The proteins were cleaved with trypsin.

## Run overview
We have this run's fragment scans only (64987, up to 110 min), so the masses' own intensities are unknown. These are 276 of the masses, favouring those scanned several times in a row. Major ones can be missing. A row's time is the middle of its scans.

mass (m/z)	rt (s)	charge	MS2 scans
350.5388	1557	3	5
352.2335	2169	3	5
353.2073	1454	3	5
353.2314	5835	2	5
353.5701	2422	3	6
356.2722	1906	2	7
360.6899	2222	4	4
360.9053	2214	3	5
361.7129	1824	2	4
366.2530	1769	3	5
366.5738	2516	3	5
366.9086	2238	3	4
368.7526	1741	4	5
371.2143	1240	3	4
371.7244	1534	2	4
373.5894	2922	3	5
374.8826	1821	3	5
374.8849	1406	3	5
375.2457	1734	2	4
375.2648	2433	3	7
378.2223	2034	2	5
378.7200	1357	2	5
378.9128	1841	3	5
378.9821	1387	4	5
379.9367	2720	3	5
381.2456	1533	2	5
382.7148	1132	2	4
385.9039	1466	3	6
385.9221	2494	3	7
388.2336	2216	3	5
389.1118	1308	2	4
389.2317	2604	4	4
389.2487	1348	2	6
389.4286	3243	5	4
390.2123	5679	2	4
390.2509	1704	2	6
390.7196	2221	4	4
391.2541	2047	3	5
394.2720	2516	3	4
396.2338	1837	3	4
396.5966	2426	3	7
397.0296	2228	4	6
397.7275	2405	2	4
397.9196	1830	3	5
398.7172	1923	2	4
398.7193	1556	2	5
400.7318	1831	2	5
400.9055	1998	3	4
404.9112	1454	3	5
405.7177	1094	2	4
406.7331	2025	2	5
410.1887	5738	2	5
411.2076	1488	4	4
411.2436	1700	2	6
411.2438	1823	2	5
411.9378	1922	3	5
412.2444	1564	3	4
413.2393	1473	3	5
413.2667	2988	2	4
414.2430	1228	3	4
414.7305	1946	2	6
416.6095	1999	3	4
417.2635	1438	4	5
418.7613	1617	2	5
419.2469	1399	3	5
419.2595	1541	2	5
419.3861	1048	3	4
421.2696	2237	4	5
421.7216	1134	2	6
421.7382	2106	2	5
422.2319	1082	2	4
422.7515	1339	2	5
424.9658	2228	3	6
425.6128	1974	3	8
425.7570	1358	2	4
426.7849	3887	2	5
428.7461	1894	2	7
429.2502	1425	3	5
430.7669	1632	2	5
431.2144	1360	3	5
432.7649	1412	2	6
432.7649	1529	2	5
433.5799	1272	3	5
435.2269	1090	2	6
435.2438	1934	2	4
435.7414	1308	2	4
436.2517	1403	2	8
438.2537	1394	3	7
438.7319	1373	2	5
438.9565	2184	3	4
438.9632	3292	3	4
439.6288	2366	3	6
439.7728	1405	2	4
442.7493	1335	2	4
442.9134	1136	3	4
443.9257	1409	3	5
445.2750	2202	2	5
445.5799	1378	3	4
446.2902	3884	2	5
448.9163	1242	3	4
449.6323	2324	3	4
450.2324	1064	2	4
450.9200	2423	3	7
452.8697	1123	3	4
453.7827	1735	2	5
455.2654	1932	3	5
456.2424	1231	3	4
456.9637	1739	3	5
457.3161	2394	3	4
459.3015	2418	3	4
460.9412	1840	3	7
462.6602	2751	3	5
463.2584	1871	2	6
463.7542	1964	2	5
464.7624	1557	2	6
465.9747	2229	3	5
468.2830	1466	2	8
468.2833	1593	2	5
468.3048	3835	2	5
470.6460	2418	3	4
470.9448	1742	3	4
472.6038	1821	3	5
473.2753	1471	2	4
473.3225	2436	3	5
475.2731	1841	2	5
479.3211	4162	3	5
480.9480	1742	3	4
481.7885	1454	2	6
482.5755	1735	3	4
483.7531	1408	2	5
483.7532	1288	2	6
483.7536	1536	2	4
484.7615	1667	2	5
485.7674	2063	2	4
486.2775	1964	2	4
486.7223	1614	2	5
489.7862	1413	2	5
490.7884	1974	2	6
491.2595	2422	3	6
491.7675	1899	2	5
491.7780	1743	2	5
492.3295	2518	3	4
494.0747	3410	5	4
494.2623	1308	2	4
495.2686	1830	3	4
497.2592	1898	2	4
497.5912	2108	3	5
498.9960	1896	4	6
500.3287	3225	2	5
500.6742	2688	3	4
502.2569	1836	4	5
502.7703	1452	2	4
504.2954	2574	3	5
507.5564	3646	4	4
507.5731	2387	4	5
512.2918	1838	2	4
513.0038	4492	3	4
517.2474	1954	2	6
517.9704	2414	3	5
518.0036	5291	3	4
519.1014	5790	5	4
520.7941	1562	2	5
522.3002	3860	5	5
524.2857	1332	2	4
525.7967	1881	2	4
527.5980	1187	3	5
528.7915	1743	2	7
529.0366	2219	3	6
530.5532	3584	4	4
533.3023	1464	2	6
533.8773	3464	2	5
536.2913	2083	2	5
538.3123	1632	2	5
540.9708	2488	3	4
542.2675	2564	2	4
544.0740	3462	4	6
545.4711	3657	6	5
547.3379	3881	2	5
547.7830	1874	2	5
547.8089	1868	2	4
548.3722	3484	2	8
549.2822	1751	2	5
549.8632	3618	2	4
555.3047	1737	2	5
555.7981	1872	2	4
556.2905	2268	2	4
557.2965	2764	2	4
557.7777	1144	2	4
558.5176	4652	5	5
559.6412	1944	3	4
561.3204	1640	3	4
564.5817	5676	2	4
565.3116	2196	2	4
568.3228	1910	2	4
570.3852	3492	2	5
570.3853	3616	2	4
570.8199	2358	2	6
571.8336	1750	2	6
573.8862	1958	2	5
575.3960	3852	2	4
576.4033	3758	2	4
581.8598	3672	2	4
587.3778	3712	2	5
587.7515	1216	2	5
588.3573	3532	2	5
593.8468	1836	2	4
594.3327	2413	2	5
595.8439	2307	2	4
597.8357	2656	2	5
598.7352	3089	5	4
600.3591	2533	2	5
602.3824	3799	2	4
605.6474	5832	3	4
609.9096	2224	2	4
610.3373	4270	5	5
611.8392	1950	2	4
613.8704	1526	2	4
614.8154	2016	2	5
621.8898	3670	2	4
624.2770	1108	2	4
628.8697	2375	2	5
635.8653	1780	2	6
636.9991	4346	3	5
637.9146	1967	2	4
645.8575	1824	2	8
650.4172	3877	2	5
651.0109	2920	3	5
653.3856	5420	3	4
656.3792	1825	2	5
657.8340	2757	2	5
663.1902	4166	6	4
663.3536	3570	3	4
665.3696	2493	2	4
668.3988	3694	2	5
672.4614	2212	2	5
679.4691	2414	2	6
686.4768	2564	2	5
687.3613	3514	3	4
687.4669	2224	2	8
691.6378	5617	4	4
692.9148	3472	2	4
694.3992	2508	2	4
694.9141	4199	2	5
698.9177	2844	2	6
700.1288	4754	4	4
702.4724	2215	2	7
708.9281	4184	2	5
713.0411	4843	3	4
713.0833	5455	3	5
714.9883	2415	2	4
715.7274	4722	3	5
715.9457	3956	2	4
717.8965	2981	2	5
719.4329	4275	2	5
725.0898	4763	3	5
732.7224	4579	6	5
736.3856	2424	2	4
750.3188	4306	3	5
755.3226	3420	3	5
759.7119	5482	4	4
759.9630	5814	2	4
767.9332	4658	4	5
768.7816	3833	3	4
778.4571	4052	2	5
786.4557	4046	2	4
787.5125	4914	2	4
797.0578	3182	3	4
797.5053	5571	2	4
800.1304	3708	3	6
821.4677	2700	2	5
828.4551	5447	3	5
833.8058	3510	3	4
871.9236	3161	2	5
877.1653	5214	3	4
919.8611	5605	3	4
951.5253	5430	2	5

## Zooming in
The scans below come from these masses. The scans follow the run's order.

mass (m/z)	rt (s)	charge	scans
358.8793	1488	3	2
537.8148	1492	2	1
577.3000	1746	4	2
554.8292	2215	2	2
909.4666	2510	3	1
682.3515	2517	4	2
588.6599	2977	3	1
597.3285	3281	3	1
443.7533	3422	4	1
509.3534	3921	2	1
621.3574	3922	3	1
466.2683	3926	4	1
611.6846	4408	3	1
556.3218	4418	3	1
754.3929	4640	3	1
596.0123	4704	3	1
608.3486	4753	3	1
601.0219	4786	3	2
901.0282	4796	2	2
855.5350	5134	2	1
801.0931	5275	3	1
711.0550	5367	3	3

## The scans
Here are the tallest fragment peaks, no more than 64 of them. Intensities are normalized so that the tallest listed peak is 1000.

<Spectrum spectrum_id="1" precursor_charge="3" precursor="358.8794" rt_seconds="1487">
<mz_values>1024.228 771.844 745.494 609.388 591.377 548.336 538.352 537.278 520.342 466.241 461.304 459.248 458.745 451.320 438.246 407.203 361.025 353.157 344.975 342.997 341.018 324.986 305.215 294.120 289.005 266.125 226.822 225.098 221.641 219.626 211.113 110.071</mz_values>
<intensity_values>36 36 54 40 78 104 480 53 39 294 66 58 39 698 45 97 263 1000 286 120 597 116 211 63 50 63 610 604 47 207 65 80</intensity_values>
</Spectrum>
Peaks accounted for: 451.320 -> y1 | 538.352 -> y2 | 609.388 -> y3 | 225.098 -> b2 | 353.157 -> b3 | 466.241 -> b4 | 537.278 -> b5 | 520.342 -> y2-H2O | 591.377 -> y3-H2O | 438.246 -> a4 | 266.125 -> internal HQ | 110.071 -> H immonium | 305.215 -> intact tag
Candidate sequences:
1. SHQLASK[+304.2071] | 99%

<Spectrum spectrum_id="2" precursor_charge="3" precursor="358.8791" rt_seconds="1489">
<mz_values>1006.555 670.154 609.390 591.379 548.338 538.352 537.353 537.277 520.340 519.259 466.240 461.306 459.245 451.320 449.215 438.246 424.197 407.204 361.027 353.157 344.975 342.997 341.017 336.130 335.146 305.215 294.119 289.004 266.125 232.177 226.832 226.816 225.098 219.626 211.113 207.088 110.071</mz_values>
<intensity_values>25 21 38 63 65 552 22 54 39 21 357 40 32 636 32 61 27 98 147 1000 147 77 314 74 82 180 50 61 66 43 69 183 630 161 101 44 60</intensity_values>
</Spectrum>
Same precursor as scan 1 and at about the same time. Recurring here: scan 1's b2, b3, b4, b5, y1, y2 and y3.
Peaks accounted for: 451.320 -> y1 | 538.352 -> y2 | 609.390 -> y3 | 225.098 -> b2 | 353.157 -> b3 | 466.240 -> b4 | 537.277 -> b5 | 520.340 -> y2-H2O | 591.379 -> y3-H2O | 207.088 -> b2-H2O | 335.146 -> b3-H2O | 336.130 -> b3-NH3 | 449.215 -> b4-NH3 | 438.246 -> a4 | 266.125 -> internal HQ | 110.071 -> H immonium | 305.215 -> intact tag
Candidate sequences:
1. SHQLASK[+304.2071] | 99%

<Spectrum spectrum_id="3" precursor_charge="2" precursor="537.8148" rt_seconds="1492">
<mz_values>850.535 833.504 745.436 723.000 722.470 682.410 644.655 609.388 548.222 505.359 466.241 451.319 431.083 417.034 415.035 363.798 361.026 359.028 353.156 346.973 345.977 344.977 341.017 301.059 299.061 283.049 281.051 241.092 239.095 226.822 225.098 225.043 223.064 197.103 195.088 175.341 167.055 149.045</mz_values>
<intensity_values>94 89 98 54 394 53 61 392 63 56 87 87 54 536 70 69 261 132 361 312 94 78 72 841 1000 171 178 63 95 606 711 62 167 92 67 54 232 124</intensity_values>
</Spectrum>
The same neutral mass as scan 2, at another charge and at about the same time. The peaks in common include that scan's b2, b3, b4, y1 and y3.
Peaks accounted for: 451.319 -> y1 | 609.388 -> y3 | 722.470 -> y4 | 850.535 -> y5 | 225.098 -> b2 | 353.156 -> b3 | 466.241 -> b4 | 833.504 -> y5-NH3 | 197.103 -> a2
Candidate sequences:
1. SHQLASK[+304.2071] | 90%

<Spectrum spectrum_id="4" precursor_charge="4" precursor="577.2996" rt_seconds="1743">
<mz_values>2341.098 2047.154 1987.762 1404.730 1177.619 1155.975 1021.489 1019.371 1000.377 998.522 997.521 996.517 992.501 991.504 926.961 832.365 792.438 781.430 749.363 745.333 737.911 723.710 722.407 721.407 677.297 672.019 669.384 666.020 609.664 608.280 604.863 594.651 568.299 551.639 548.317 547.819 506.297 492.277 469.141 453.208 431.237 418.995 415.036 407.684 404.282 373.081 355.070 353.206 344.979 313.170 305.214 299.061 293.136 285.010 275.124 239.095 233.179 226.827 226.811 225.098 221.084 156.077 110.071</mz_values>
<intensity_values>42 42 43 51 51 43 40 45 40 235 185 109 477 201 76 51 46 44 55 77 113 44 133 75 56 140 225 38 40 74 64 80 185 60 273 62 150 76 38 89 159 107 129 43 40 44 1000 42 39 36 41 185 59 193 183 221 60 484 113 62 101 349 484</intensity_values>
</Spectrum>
Peaks accounted for: 156.077 -> y1 | 293.136 -> y2 | 608.280 -> y5 | 745.333 -> y6 | 832.365 -> y7 | 548.317 -> b4(2+) | 604.863 -> b5(2+) | 669.384 -> b6(2+) | 737.911 -> b7(2+) | 492.277 -> b7(3+) | 781.430 -> b8(2+) | 672.019 -> b12(3+) | 275.124 -> y2-H2O | 407.684 -> y7-H2O(2+) | 998.522 -> b12-H2O(2+) | 453.208 -> internal HTVD | 110.071 -> H immonium | 305.214 -> intact tag
Candidate sequences:
1. [+304.2071]-K[+304.2071]NEDIEHSHTVDHH | 99%

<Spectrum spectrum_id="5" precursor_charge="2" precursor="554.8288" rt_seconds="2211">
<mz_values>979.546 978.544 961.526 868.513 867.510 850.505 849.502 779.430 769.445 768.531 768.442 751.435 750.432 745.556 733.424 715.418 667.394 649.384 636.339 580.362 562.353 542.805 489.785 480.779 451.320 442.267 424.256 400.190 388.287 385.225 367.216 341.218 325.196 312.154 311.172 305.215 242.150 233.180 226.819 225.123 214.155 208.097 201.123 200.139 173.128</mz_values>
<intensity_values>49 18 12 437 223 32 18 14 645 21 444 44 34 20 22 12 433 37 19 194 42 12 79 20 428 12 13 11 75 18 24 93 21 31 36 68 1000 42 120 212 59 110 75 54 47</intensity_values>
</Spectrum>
Peaks accounted for: 451.320 -> y1 | 580.362 -> y2 | 667.394 -> y3 | 768.442 -> y4 | 867.510 -> y5 | 242.150 -> b2 | 341.218 -> b3 | 442.267 -> b4 | 562.353 -> y2-H2O | 649.384 -> y3-H2O | 750.432 -> y4-H2O | 849.502 -> y5-H2O | 978.544 -> y6-NH3 | 225.123 -> b2-NH3 | 424.256 -> b4-H2O | 214.155 -> a2 | 173.128 -> internal VT-CO | 201.123 -> internal VT | 305.215 -> intact tag
Candidate sequences:
1. LQVTSEK[+304.2071] | 99%

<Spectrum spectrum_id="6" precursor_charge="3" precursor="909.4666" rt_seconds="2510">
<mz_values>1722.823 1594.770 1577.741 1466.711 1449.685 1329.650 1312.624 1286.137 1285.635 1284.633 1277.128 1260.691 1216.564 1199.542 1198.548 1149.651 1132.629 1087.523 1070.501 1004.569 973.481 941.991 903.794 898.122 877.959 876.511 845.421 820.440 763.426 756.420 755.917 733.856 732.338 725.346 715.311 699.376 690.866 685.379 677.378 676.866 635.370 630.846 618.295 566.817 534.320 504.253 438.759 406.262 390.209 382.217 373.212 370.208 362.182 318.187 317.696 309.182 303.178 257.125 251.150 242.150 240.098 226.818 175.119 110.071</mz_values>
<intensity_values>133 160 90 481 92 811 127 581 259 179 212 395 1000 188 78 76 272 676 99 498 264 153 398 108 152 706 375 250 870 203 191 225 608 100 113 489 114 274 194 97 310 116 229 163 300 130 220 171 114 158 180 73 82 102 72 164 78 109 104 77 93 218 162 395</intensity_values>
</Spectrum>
Peaks accounted for: 175.119 -> y1 | 303.178 -> y2 | 390.209 -> y3 | 504.253 -> y4 | 618.295 -> y5 | 732.338 -> y6 | 845.421 -> y7 | 973.481 -> y8 | 1087.523 -> y9 | 1216.564 -> y10 | 1329.650 -> y11 | 1466.711 -> y12 | 733.856 -> y12(2+) | 1594.770 -> y13 | 1722.823 -> y14 | 406.262 -> b1 | 534.320 -> b2 | 635.370 -> b3 | 763.426 -> b4 | 876.511 -> b5 | 1004.569 -> b6 | 1132.629 -> b7 | 1260.691 -> b8 | 699.376 -> b9(2+) | 755.917 -> b10(2+) | 820.440 -> b11(2+) | 715.311 -> y6-NH3 | 1070.501 -> y9-NH3 | 1198.548 -> y10-H2O | 1199.542 -> y10-NH3 | 1312.624 -> y11-NH3 | 1449.685 -> y12-NH3 | 725.346 -> y12-NH3(2+) | 1577.741 -> y13-NH3 | 690.866 -> b9-NH3(2+) | 903.794 -> precursor-NH3(3+) | 242.150 -> internal QL | 251.150 -> internal HL | 257.125 -> internal QQ | 370.208 -> internal QLQ | 110.071 -> H immonium | 756.420 -> b10(2+) M+1
Candidate sequences:
1. [+304.2071]-TQTQLQQQHLENQINNNSQR | 99%

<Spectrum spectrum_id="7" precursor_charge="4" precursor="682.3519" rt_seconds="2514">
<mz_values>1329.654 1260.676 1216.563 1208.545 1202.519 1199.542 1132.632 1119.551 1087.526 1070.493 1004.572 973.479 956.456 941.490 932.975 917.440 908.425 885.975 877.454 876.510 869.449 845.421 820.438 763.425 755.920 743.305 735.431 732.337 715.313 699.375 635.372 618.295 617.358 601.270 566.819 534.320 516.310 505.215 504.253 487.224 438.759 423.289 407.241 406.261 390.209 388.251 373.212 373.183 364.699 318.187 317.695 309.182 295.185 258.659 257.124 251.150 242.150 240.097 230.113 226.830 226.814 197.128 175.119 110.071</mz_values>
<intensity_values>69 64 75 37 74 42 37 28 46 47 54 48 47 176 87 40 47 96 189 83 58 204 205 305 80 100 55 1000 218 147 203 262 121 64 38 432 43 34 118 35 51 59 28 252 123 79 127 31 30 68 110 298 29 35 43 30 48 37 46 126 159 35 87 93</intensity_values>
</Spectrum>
Same neutral mass as scan 6, in a different charge state and at about the same time. The peaks in common include scan 6's y4, y5, y6, y7, y8, y9, y10 and y11.
Peaks accounted for: 175.119 -> y1 | 390.209 -> y3 | 504.253 -> y4 | 618.295 -> y5 | 732.337 -> y6 | 845.421 -> y7 | 973.479 -> y8 | 1087.526 -> y9 | 1216.563 -> y10 | 1329.654 -> y11 | 406.261 -> b1 | 534.320 -> b2 | 635.372 -> b3 | 763.425 -> b4 | 876.510 -> b5 | 1004.572 -> b6 | 1132.632 -> b7 | 1260.676 -> b8 | 699.375 -> b9(2+) | 755.920 -> b10(2+) | 820.438 -> b11(2+) | 877.454 -> b12(2+) | 941.490 -> b13(2+) | 373.183 -> y3-NH3 | 487.224 -> y4-NH3 | 601.270 -> y5-NH3 | 715.313 -> y6-NH3 | 956.456 -> y8-NH3 | 1070.493 -> y9-NH3 | 1199.542 -> y10-NH3 | 917.440 -> y15-NH3(2+) | 516.310 -> b2-H2O | 617.358 -> b3-H2O | 932.975 -> b13-NH3(2+) | 735.431 -> a4 | 230.113 -> internal QT | 242.150 -> internal QL | 251.150 -> internal HL | 257.124 -> internal QQ | 110.071 -> H immonium
Candidate sequences:
1. [+304.2071]-TQTQLQQQHLENQINNNSQR | 99%

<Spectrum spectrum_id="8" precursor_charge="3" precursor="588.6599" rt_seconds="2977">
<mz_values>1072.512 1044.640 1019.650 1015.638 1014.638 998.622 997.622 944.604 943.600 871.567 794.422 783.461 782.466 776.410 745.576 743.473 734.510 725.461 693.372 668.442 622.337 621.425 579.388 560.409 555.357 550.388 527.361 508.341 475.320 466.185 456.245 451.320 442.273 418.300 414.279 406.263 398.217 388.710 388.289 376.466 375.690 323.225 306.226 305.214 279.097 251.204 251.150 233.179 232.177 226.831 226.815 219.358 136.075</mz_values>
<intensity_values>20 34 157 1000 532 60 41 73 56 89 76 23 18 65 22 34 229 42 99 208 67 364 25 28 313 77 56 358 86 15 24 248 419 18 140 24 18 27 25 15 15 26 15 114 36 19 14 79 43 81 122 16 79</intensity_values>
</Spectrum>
Peaks accounted for: 451.320 -> y1 | 550.388 -> y2 | 621.425 -> y3 | 406.263 -> b1 | 622.337 -> b3 | 693.372 -> b4 | 794.422 -> b5 | 1072.512 -> b7 | 776.410 -> b5-H2O | 136.075 -> Y immonium | 305.214 -> intact tag
Candidate sequences:
1. [+304.2071]-TSQ[+0.9840]ATYDAAVK[+304.2071] | 98%

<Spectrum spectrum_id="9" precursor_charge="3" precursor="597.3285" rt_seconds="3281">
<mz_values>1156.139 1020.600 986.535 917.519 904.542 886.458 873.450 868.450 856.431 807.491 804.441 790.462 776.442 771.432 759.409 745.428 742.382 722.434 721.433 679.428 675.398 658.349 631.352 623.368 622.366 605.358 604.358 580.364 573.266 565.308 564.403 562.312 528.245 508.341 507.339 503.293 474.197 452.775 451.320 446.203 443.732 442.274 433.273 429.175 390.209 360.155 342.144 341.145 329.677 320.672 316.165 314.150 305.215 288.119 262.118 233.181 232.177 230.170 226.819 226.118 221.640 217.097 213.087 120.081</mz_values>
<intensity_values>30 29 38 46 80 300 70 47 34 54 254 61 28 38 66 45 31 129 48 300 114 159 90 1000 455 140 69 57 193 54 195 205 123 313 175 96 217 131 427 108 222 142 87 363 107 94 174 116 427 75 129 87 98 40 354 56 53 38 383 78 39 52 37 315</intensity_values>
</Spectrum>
Peaks accounted for: 390.209 -> y3 | 503.293 -> y4 | 631.352 -> y5 | 759.409 -> y6 | 873.450 -> y7 | 986.535 -> y8 | 433.273 -> b1 | 562.312 -> b2 | 675.398 -> b3 | 804.441 -> b4 | 917.519 -> b5 | 742.382 -> y6-NH3 | 856.431 -> y7-NH3 | 776.442 -> a4 | 305.215 -> intact tag
Candidate sequences:
1. [+304.2071]-QELEINQQLSQR | 90%

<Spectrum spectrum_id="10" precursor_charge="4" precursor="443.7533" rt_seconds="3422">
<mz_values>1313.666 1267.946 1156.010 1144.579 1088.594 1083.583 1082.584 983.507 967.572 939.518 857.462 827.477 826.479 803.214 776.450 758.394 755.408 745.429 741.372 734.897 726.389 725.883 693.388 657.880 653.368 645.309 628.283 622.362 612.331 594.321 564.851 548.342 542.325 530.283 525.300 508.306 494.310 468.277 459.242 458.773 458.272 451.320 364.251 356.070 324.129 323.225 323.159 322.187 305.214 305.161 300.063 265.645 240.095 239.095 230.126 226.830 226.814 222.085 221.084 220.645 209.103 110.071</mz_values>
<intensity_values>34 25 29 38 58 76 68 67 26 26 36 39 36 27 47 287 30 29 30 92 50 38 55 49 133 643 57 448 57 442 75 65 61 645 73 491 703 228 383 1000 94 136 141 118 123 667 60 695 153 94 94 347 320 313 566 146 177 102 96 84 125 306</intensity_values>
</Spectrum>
Peaks accounted for: no assignments
Candidate sequences: unknown

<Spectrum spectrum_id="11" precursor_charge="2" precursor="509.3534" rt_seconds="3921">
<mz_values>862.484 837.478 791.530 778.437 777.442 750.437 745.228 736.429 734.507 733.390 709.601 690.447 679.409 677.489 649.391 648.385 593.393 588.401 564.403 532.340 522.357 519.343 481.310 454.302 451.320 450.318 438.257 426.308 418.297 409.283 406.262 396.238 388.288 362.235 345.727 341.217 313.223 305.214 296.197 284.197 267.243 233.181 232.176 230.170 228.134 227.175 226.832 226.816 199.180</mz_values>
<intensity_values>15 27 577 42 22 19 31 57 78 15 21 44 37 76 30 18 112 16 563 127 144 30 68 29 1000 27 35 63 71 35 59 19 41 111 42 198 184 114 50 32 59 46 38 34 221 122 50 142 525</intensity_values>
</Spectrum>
Peaks accounted for: 451.320 -> y1 | 564.403 -> y2 | 677.489 -> y3 | 734.507 -> y4 | 791.530 -> y5 | 227.175 -> b2 | 284.197 -> b3 | 341.217 -> b4 | 454.302 -> b5 | 199.180 -> a2 | 313.223 -> a4 | 426.308 -> a5 | 228.134 -> internal IGG | 305.214 -> intact tag
Candidate sequences:
1. LIGGLIK[+304.2071] | 90%
2. ILGGLLK[+304.2071] | 5%

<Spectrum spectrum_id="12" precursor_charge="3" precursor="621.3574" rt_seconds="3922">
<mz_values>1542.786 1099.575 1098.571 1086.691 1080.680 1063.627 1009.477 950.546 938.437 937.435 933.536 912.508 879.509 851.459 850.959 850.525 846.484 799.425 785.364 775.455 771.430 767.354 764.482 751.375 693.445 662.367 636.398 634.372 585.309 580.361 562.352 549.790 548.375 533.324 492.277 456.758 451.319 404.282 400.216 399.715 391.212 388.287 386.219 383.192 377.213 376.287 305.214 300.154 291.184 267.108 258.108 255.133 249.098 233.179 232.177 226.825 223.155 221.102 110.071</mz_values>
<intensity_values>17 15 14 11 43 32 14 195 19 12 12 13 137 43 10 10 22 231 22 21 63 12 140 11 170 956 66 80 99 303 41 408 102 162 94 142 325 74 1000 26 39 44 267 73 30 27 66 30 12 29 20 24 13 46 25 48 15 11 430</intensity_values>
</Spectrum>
Peaks accounted for: 451.319 -> y1 | 580.361 -> y2 | 693.445 -> y3 | 764.482 -> y4 | 879.509 -> y5 | 950.546 -> y6 | 1063.627 -> y7 | 404.282 -> b1 | 533.324 -> b2 | 662.367 -> b3 | 799.425 -> b4 | 400.216 -> b4(2+) | 912.508 -> b5 | 456.758 -> b5(2+) | 492.277 -> b6(2+) | 1098.571 -> b7 | 549.790 -> b7(2+) | 585.309 -> b8(2+) | 562.352 -> y2-H2O | 391.212 -> b4-H2O(2+) | 376.287 -> a1 | 634.372 -> a3 | 771.430 -> a4 | 249.098 -> internal EH-H2O | 258.108 -> internal ADA | 267.108 -> internal EH | 300.154 -> internal IAD | 110.071 -> H immonium | 305.214 -> intact tag | 1099.575 -> b7 M+1
Candidate sequences:
1. [+304.2071]-VEEHIADALEK[+304.2071] | 99%

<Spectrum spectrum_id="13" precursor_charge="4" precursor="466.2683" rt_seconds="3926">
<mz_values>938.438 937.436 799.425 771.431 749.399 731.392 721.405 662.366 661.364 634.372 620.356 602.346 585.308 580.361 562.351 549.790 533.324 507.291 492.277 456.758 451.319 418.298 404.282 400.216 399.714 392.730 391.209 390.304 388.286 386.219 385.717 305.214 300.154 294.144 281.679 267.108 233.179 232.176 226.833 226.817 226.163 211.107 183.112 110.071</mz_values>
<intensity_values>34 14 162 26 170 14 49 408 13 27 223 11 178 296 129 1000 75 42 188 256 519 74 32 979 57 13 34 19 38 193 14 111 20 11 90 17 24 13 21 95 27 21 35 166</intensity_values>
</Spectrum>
Same neutral mass as scan 12, at another charge and at about the same time. Shared peaks include scan 12's b4, b4(2+), b5(2+), b6(2+), b7(2+), b8(2+), y1 and y2.
Peaks accounted for: 451.319 -> y1 | 226.163 -> y1(2+) | 580.361 -> y2 | 404.282 -> b1 | 533.324 -> b2 | 662.366 -> b3 | 799.425 -> b4 | 400.216 -> b4(2+) | 456.758 -> b5(2+) | 492.277 -> b6(2+) | 549.790 -> b7(2+) | 585.308 -> b8(2+) | 562.351 -> y2-H2O | 281.679 -> y2-H2O(2+) | 391.209 -> b4-H2O(2+) | 634.372 -> a3 | 771.431 -> a4 | 267.108 -> internal EH | 300.154 -> internal IAD | 110.071 -> H immonium | 305.214 -> intact tag
Candidate sequences:
1. [+304.2071]-VEEHIADALEK[+304.2071] | 99%

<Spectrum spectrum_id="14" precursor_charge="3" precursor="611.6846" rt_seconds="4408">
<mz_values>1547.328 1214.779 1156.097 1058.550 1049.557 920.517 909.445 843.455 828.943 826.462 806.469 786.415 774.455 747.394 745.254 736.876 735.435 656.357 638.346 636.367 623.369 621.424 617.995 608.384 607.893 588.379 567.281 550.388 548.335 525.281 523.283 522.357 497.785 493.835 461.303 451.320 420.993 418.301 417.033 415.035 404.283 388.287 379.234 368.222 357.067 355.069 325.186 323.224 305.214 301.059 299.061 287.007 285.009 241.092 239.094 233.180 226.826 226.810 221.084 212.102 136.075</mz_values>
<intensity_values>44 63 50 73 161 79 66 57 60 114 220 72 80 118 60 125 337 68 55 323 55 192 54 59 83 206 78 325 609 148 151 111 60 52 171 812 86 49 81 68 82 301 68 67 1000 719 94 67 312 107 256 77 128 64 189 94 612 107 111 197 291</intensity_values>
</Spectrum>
Peaks accounted for: 451.320 -> y1 | 550.388 -> y2 | 621.424 -> y3 | 523.283 -> b1 | 636.367 -> b2 | 735.435 -> b3 | 806.469 -> b4 | 920.517 -> b5 | 1049.557 -> b6 | 136.075 -> Y immonium | 305.214 -> intact tag
Candidate sequences:
1. [+304.2071]-W[+31.9898]LVANEYAVK[+304.2071] | 90%

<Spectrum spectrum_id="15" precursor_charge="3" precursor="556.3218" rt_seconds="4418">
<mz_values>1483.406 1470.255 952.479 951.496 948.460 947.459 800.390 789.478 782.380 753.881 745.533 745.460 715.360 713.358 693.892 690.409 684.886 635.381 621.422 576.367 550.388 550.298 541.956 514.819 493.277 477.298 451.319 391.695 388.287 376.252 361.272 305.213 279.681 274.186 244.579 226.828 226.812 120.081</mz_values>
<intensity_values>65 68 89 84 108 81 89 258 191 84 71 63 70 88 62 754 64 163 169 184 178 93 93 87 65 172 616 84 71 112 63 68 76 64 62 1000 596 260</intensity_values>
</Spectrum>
Peaks accounted for: 451.319 -> y1 | 550.388 -> y2 | 621.422 -> y3 | 493.277 -> b2 | 550.298 -> b3 | 713.358 -> b4 | 800.390 -> b5 | 947.459 -> b6 | 782.380 -> b5-H2O | 120.081 -> F immonium | 305.213 -> intact tag
Candidate sequences:
1. [+304.2071]-GMGYSFVAVK[+304.2071] | 99%

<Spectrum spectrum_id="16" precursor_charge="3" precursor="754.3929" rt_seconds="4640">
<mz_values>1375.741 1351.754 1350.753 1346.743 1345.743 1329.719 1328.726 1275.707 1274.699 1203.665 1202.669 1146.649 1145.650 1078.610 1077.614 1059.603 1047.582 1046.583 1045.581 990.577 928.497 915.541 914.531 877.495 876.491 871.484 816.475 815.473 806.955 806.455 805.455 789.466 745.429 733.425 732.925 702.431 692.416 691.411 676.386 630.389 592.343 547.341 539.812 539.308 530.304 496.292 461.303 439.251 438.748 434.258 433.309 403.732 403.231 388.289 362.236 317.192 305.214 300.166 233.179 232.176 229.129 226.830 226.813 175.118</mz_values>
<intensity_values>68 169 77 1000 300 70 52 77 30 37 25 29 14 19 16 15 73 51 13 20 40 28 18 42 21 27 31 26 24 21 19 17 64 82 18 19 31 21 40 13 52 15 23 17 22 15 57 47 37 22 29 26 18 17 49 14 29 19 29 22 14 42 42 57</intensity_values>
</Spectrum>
Peaks accounted for: 434.258 -> b1 | 547.341 -> b2 | 676.386 -> b3 | 789.466 -> b4 | 733.425 -> b7(2+) | 806.955 -> b8(2+) | 871.484 -> b9(2+) | 928.497 -> b10(2+) | 305.214 -> intact tag
Candidate sequences:
1. [+304.2071]-EIELEDK[+304.2071]FENMGAQ | 75%
2. another sequence or form | 25%

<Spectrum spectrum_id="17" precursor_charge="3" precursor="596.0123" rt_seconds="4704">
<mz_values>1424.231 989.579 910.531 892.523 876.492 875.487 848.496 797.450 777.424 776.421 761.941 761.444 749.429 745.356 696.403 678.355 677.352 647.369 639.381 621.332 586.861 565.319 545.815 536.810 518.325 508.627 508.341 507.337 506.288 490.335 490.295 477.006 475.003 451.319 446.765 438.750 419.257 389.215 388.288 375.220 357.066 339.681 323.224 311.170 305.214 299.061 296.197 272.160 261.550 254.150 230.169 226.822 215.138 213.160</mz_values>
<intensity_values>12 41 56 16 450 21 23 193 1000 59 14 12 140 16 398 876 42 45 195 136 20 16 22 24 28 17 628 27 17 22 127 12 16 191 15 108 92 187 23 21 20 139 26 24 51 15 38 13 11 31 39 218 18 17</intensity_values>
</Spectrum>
Peaks accounted for: 451.319 -> y1 | 508.341 -> y2 | 639.381 -> y3 | 696.403 -> y4 | 797.450 -> y5 | 910.531 -> y6 | 419.257 -> b1 | 490.295 -> b2 | 621.332 -> b3 | 678.355 -> b4 | 777.424 -> b5 | 876.492 -> b6 | 989.579 -> b7 | 892.523 -> y6-H2O | 446.765 -> y6-H2O(2+) | 749.429 -> a5 | 848.496 -> a6 | 213.160 -> internal VL | 215.138 -> internal LT | 254.150 -> internal LTG-H2O | 272.160 -> internal LTG | 305.214 -> intact tag
Candidate sequences:
1. [+304.2071]-NAMGVVLTGMGK[+304.2071] | 99%

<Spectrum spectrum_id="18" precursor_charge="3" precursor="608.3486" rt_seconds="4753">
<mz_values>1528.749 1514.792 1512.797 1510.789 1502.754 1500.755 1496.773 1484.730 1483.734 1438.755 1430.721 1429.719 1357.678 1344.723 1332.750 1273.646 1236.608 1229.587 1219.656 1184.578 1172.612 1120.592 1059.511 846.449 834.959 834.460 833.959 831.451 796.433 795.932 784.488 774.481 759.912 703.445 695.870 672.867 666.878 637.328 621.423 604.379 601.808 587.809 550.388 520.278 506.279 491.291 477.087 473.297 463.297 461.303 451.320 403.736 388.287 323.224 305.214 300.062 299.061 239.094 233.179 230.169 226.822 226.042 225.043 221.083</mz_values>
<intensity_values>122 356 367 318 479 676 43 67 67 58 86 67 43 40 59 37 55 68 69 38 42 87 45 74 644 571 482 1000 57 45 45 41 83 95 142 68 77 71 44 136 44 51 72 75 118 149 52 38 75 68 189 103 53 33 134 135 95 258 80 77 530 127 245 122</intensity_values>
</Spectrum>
Peaks accounted for: 451.320 -> y1 | 550.388 -> y2 | 621.423 -> y3 | 784.488 -> y4 | 1120.592 -> y7 | 1219.656 -> y8 | 1332.750 -> y9 | 666.878 -> y9(2+) | 491.291 -> b1 | 604.379 -> b2 | 703.445 -> b3 | 774.481 -> b4 | 1273.646 -> b8 | 463.297 -> a1 | 305.214 -> intact tag
Candidate sequences:
1. [+304.2071]-WLVANEYAVK[+304.2071] plus a sodium ion in place of a proton (+21.982 Da), site not determined | 40%
2. another sequence or form | 60%

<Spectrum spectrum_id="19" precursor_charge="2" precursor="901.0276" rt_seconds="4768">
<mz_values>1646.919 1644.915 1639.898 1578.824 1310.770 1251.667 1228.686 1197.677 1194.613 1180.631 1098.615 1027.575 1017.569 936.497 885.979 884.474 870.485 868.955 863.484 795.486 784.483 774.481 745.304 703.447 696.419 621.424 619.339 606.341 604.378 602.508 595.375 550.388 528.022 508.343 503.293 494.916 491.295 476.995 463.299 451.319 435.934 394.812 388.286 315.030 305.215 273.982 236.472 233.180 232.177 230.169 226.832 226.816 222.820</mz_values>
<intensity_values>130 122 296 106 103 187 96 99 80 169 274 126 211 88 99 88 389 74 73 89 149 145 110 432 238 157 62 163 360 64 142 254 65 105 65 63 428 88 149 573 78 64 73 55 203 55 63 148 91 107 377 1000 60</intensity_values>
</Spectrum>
Against scan 14, the neutral mass is about 31.99 Da lighter. Shared peaks include that scan's y1, y2 and y3. Moved by the same mass: scan 14's b1 to 491.295, b2 to 604.378, b3 to 703.447, b4 to 774.481, b6 to 1017.569.
Peaks accounted for: 451.319 -> y1 | 550.388 -> y2 | 621.424 -> y3 | 784.483 -> y4 | 1027.575 -> y6 | 1098.615 -> y7 | 1197.677 -> y8 | 1310.770 -> y9 | 491.295 -> b1 | 604.378 -> b2 | 703.447 -> b3 | 774.481 -> b4 | 1017.569 -> b6 | 1180.631 -> b7 | 1251.667 -> b8 | 463.299 -> a1 | 305.215 -> intact tag
Candidate sequences:
1. [+304.2071]-WLVANEYAVK[+304.2071] | 99%

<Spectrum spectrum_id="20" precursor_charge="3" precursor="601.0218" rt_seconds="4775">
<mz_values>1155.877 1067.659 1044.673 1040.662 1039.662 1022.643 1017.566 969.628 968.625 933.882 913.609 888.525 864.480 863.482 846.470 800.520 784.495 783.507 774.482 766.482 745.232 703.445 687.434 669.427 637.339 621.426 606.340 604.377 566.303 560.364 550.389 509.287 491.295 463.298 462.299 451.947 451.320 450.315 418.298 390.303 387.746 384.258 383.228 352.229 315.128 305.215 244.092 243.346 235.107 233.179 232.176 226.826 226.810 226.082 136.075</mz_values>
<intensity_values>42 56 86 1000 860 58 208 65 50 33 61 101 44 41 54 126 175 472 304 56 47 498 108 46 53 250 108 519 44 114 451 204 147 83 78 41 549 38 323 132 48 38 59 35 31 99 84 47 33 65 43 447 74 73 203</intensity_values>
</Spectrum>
The same neutral mass as scan 19, in a different charge state and at about the same time. The peaks in common include scan 19's b2, b3, b4, b6, y1, y2, y3 and y4.
Peaks accounted for: 451.320 -> y1 | 550.389 -> y2 | 621.426 -> y3 | 784.495 -> y4 | 491.295 -> b1 | 604.377 -> b2 | 703.445 -> b3 | 774.482 -> b4 | 888.525 -> b5 | 1017.566 -> b6 | 766.482 -> y4-H2O | 463.298 -> a1 | 315.128 -> internal ANE | 136.075 -> Y immonium | 305.215 -> intact tag
Candidate sequences:
1. [+304.2071]-WLVANEYAVK[+304.2071] | 99%

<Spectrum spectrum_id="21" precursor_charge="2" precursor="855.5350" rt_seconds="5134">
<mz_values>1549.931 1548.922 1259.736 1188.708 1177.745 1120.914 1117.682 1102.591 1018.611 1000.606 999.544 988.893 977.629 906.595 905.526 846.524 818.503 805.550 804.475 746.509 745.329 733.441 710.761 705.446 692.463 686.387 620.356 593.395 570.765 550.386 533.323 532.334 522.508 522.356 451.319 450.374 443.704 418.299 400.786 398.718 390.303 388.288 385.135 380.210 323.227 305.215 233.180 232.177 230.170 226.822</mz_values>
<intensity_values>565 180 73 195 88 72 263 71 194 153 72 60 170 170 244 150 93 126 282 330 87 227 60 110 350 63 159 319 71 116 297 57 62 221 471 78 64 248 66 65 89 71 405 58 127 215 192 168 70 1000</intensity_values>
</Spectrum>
Peaks accounted for: 451.319 -> y1 | 522.356 -> y2 | 593.395 -> y3 | 692.463 -> y4 | 805.550 -> y5 | 906.595 -> y6 | 977.629 -> y7 | 1177.745 -> y9 | 418.299 -> b1 | 533.323 -> b2 | 620.356 -> b3 | 733.441 -> b4 | 804.475 -> b5 | 905.526 -> b6 | 1018.611 -> b7 | 1117.682 -> b8 | 1188.708 -> b9 | 1000.606 -> b7-H2O | 390.303 -> a1 | 705.446 -> a4 | 846.524 -> precursor-H2O(2+) | 305.215 -> intact tag
Candidate sequences:
1. [+304.2071]-LDSLATIVAAK[+304.2071] | 99%

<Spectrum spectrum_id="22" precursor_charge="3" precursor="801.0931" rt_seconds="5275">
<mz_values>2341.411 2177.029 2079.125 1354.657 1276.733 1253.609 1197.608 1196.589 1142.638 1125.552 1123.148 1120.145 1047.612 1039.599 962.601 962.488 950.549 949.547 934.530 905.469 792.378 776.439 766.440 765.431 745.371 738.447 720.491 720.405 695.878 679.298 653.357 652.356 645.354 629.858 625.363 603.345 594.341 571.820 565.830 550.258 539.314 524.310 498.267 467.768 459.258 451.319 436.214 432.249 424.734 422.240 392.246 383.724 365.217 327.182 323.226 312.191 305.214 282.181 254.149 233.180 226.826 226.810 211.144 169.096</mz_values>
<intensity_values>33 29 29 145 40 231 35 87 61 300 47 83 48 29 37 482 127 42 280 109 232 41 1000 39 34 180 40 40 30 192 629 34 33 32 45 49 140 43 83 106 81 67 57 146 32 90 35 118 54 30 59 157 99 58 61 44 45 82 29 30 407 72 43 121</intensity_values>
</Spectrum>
Peaks accounted for: 436.214 -> y4 | 550.258 -> y5 | 679.298 -> y6 | 792.378 -> y7 | 905.469 -> y8 | 962.488 -> y9 | 1125.552 -> y10 | 1196.589 -> y11 | 1253.609 -> y12 | 1354.657 -> y13 | 392.246 -> b1 | 539.314 -> b2 | 653.357 -> b3 | 766.440 -> b4 | 934.530 -> b6 | 1047.612 -> b7 | 625.363 -> a3 | 738.447 -> a4 | 169.096 -> internal PA | 211.144 -> internal IP | 282.181 -> internal IPA | 305.214 -> intact tag
Candidate sequences:
1. [+304.2071]-SFNIPALTGAYGIIENSSSR | 99%

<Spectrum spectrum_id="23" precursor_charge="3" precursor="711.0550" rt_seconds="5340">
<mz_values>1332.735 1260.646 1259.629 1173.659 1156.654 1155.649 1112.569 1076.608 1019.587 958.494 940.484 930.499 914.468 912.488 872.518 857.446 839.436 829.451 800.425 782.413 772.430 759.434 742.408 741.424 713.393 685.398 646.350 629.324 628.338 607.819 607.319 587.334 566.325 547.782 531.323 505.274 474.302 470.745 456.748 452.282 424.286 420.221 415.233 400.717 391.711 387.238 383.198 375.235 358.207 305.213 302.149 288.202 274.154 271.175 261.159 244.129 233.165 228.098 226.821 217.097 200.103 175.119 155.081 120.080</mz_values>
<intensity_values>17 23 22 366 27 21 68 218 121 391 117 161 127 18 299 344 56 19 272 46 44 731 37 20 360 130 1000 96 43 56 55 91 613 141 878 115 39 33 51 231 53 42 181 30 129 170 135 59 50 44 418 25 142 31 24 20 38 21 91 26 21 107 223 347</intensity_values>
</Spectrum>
Peaks accounted for: 175.119 -> y1 | 288.202 -> y2 | 375.235 -> y3 | 474.302 -> y4 | 531.323 -> y5 | 646.350 -> y6 | 759.434 -> y7 | 872.518 -> y8 | 1019.587 -> y9 | 1076.608 -> y10 | 1173.659 -> y11 | 587.334 -> y11(2+) | 452.282 -> b1 | 566.325 -> b2 | 713.393 -> b3 | 800.425 -> b4 | 857.446 -> b5 | 958.494 -> b6 | 1112.569 -> b8 | 1259.629 -> b9 | 271.175 -> y2-NH3 | 358.207 -> y3-NH3 | 628.338 -> y6-H2O | 629.324 -> y6-NH3 | 741.424 -> y7-H2O | 742.408 -> y7-NH3 | 1155.649 -> y11-H2O | 782.413 -> b4-H2O | 839.436 -> b5-H2O | 940.484 -> b6-H2O | 424.286 -> a1 | 685.398 -> a3 | 772.430 -> a4 | 829.451 -> a5 | 930.499 -> a6 | 155.081 -> internal PG | 233.165 -> internal FL-CO | 244.129 -> internal GVS | 261.159 -> internal FL | 302.149 -> internal PGF | 415.233 -> internal PGFL | 120.080 -> F immonium | 305.213 -> intact tag | 1156.654 -> y11-H2O M+1
Candidate sequences:
1. [+304.2071]-FNFSGTPGFLIN[+0.9840]GVSLR | 99%

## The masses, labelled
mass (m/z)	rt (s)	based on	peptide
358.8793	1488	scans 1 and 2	SHQLASK[+304.2071]
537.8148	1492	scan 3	SHQLASK[+304.2071]
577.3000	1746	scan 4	[+304.2071]-K[+304.2071]NEDIEHSHTVDHH
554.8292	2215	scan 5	LQVTSEK[+304.2071]
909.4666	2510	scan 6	[+304.2071]-TQTQLQQQHLENQINNNSQR
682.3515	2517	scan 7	[+304.2071]-TQTQLQQQHLENQINNNSQR
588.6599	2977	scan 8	[+304.2071]-TSQ[+0.9840]ATYDAAVK[+304.2071]
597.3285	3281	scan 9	[+304.2071]-QELEINQQLSQR
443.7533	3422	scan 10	no label
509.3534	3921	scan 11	LIGGLIK[+304.2071]
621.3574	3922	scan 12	[+304.2071]-VEEHIADALEK[+304.2071]
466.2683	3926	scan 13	[+304.2071]-VEEHIADALEK[+304.2071]
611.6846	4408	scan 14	[+304.2071]-W[+31.9898]LVANEYAVK[+304.2071]
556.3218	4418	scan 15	[+304.2071]-GMGYSFVAVK[+304.2071]
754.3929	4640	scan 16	[+304.2071]-EIELEDK[+304.2071]FENMGAQ (uncertain)
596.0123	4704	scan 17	[+304.2071]-NAMGVVLTGMGK[+304.2071]
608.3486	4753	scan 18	[+304.2071]-WLVANEYAVK[+304.2071] plus a sodium ion in place of a proton (+21.982 Da), site not determined (only a guess)
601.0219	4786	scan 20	[+304.2071]-WLVANEYAVK[+304.2071]
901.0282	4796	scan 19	[+304.2071]-WLVANEYAVK[+304.2071]
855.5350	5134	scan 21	[+304.2071]-LDSLATIVAAK[+304.2071]
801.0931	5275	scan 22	[+304.2071]-SFNIPALTGAYGIIENSSSR
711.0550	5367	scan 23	[+304.2071]-FNFSGTPGFLIN[+0.9840]GVSLR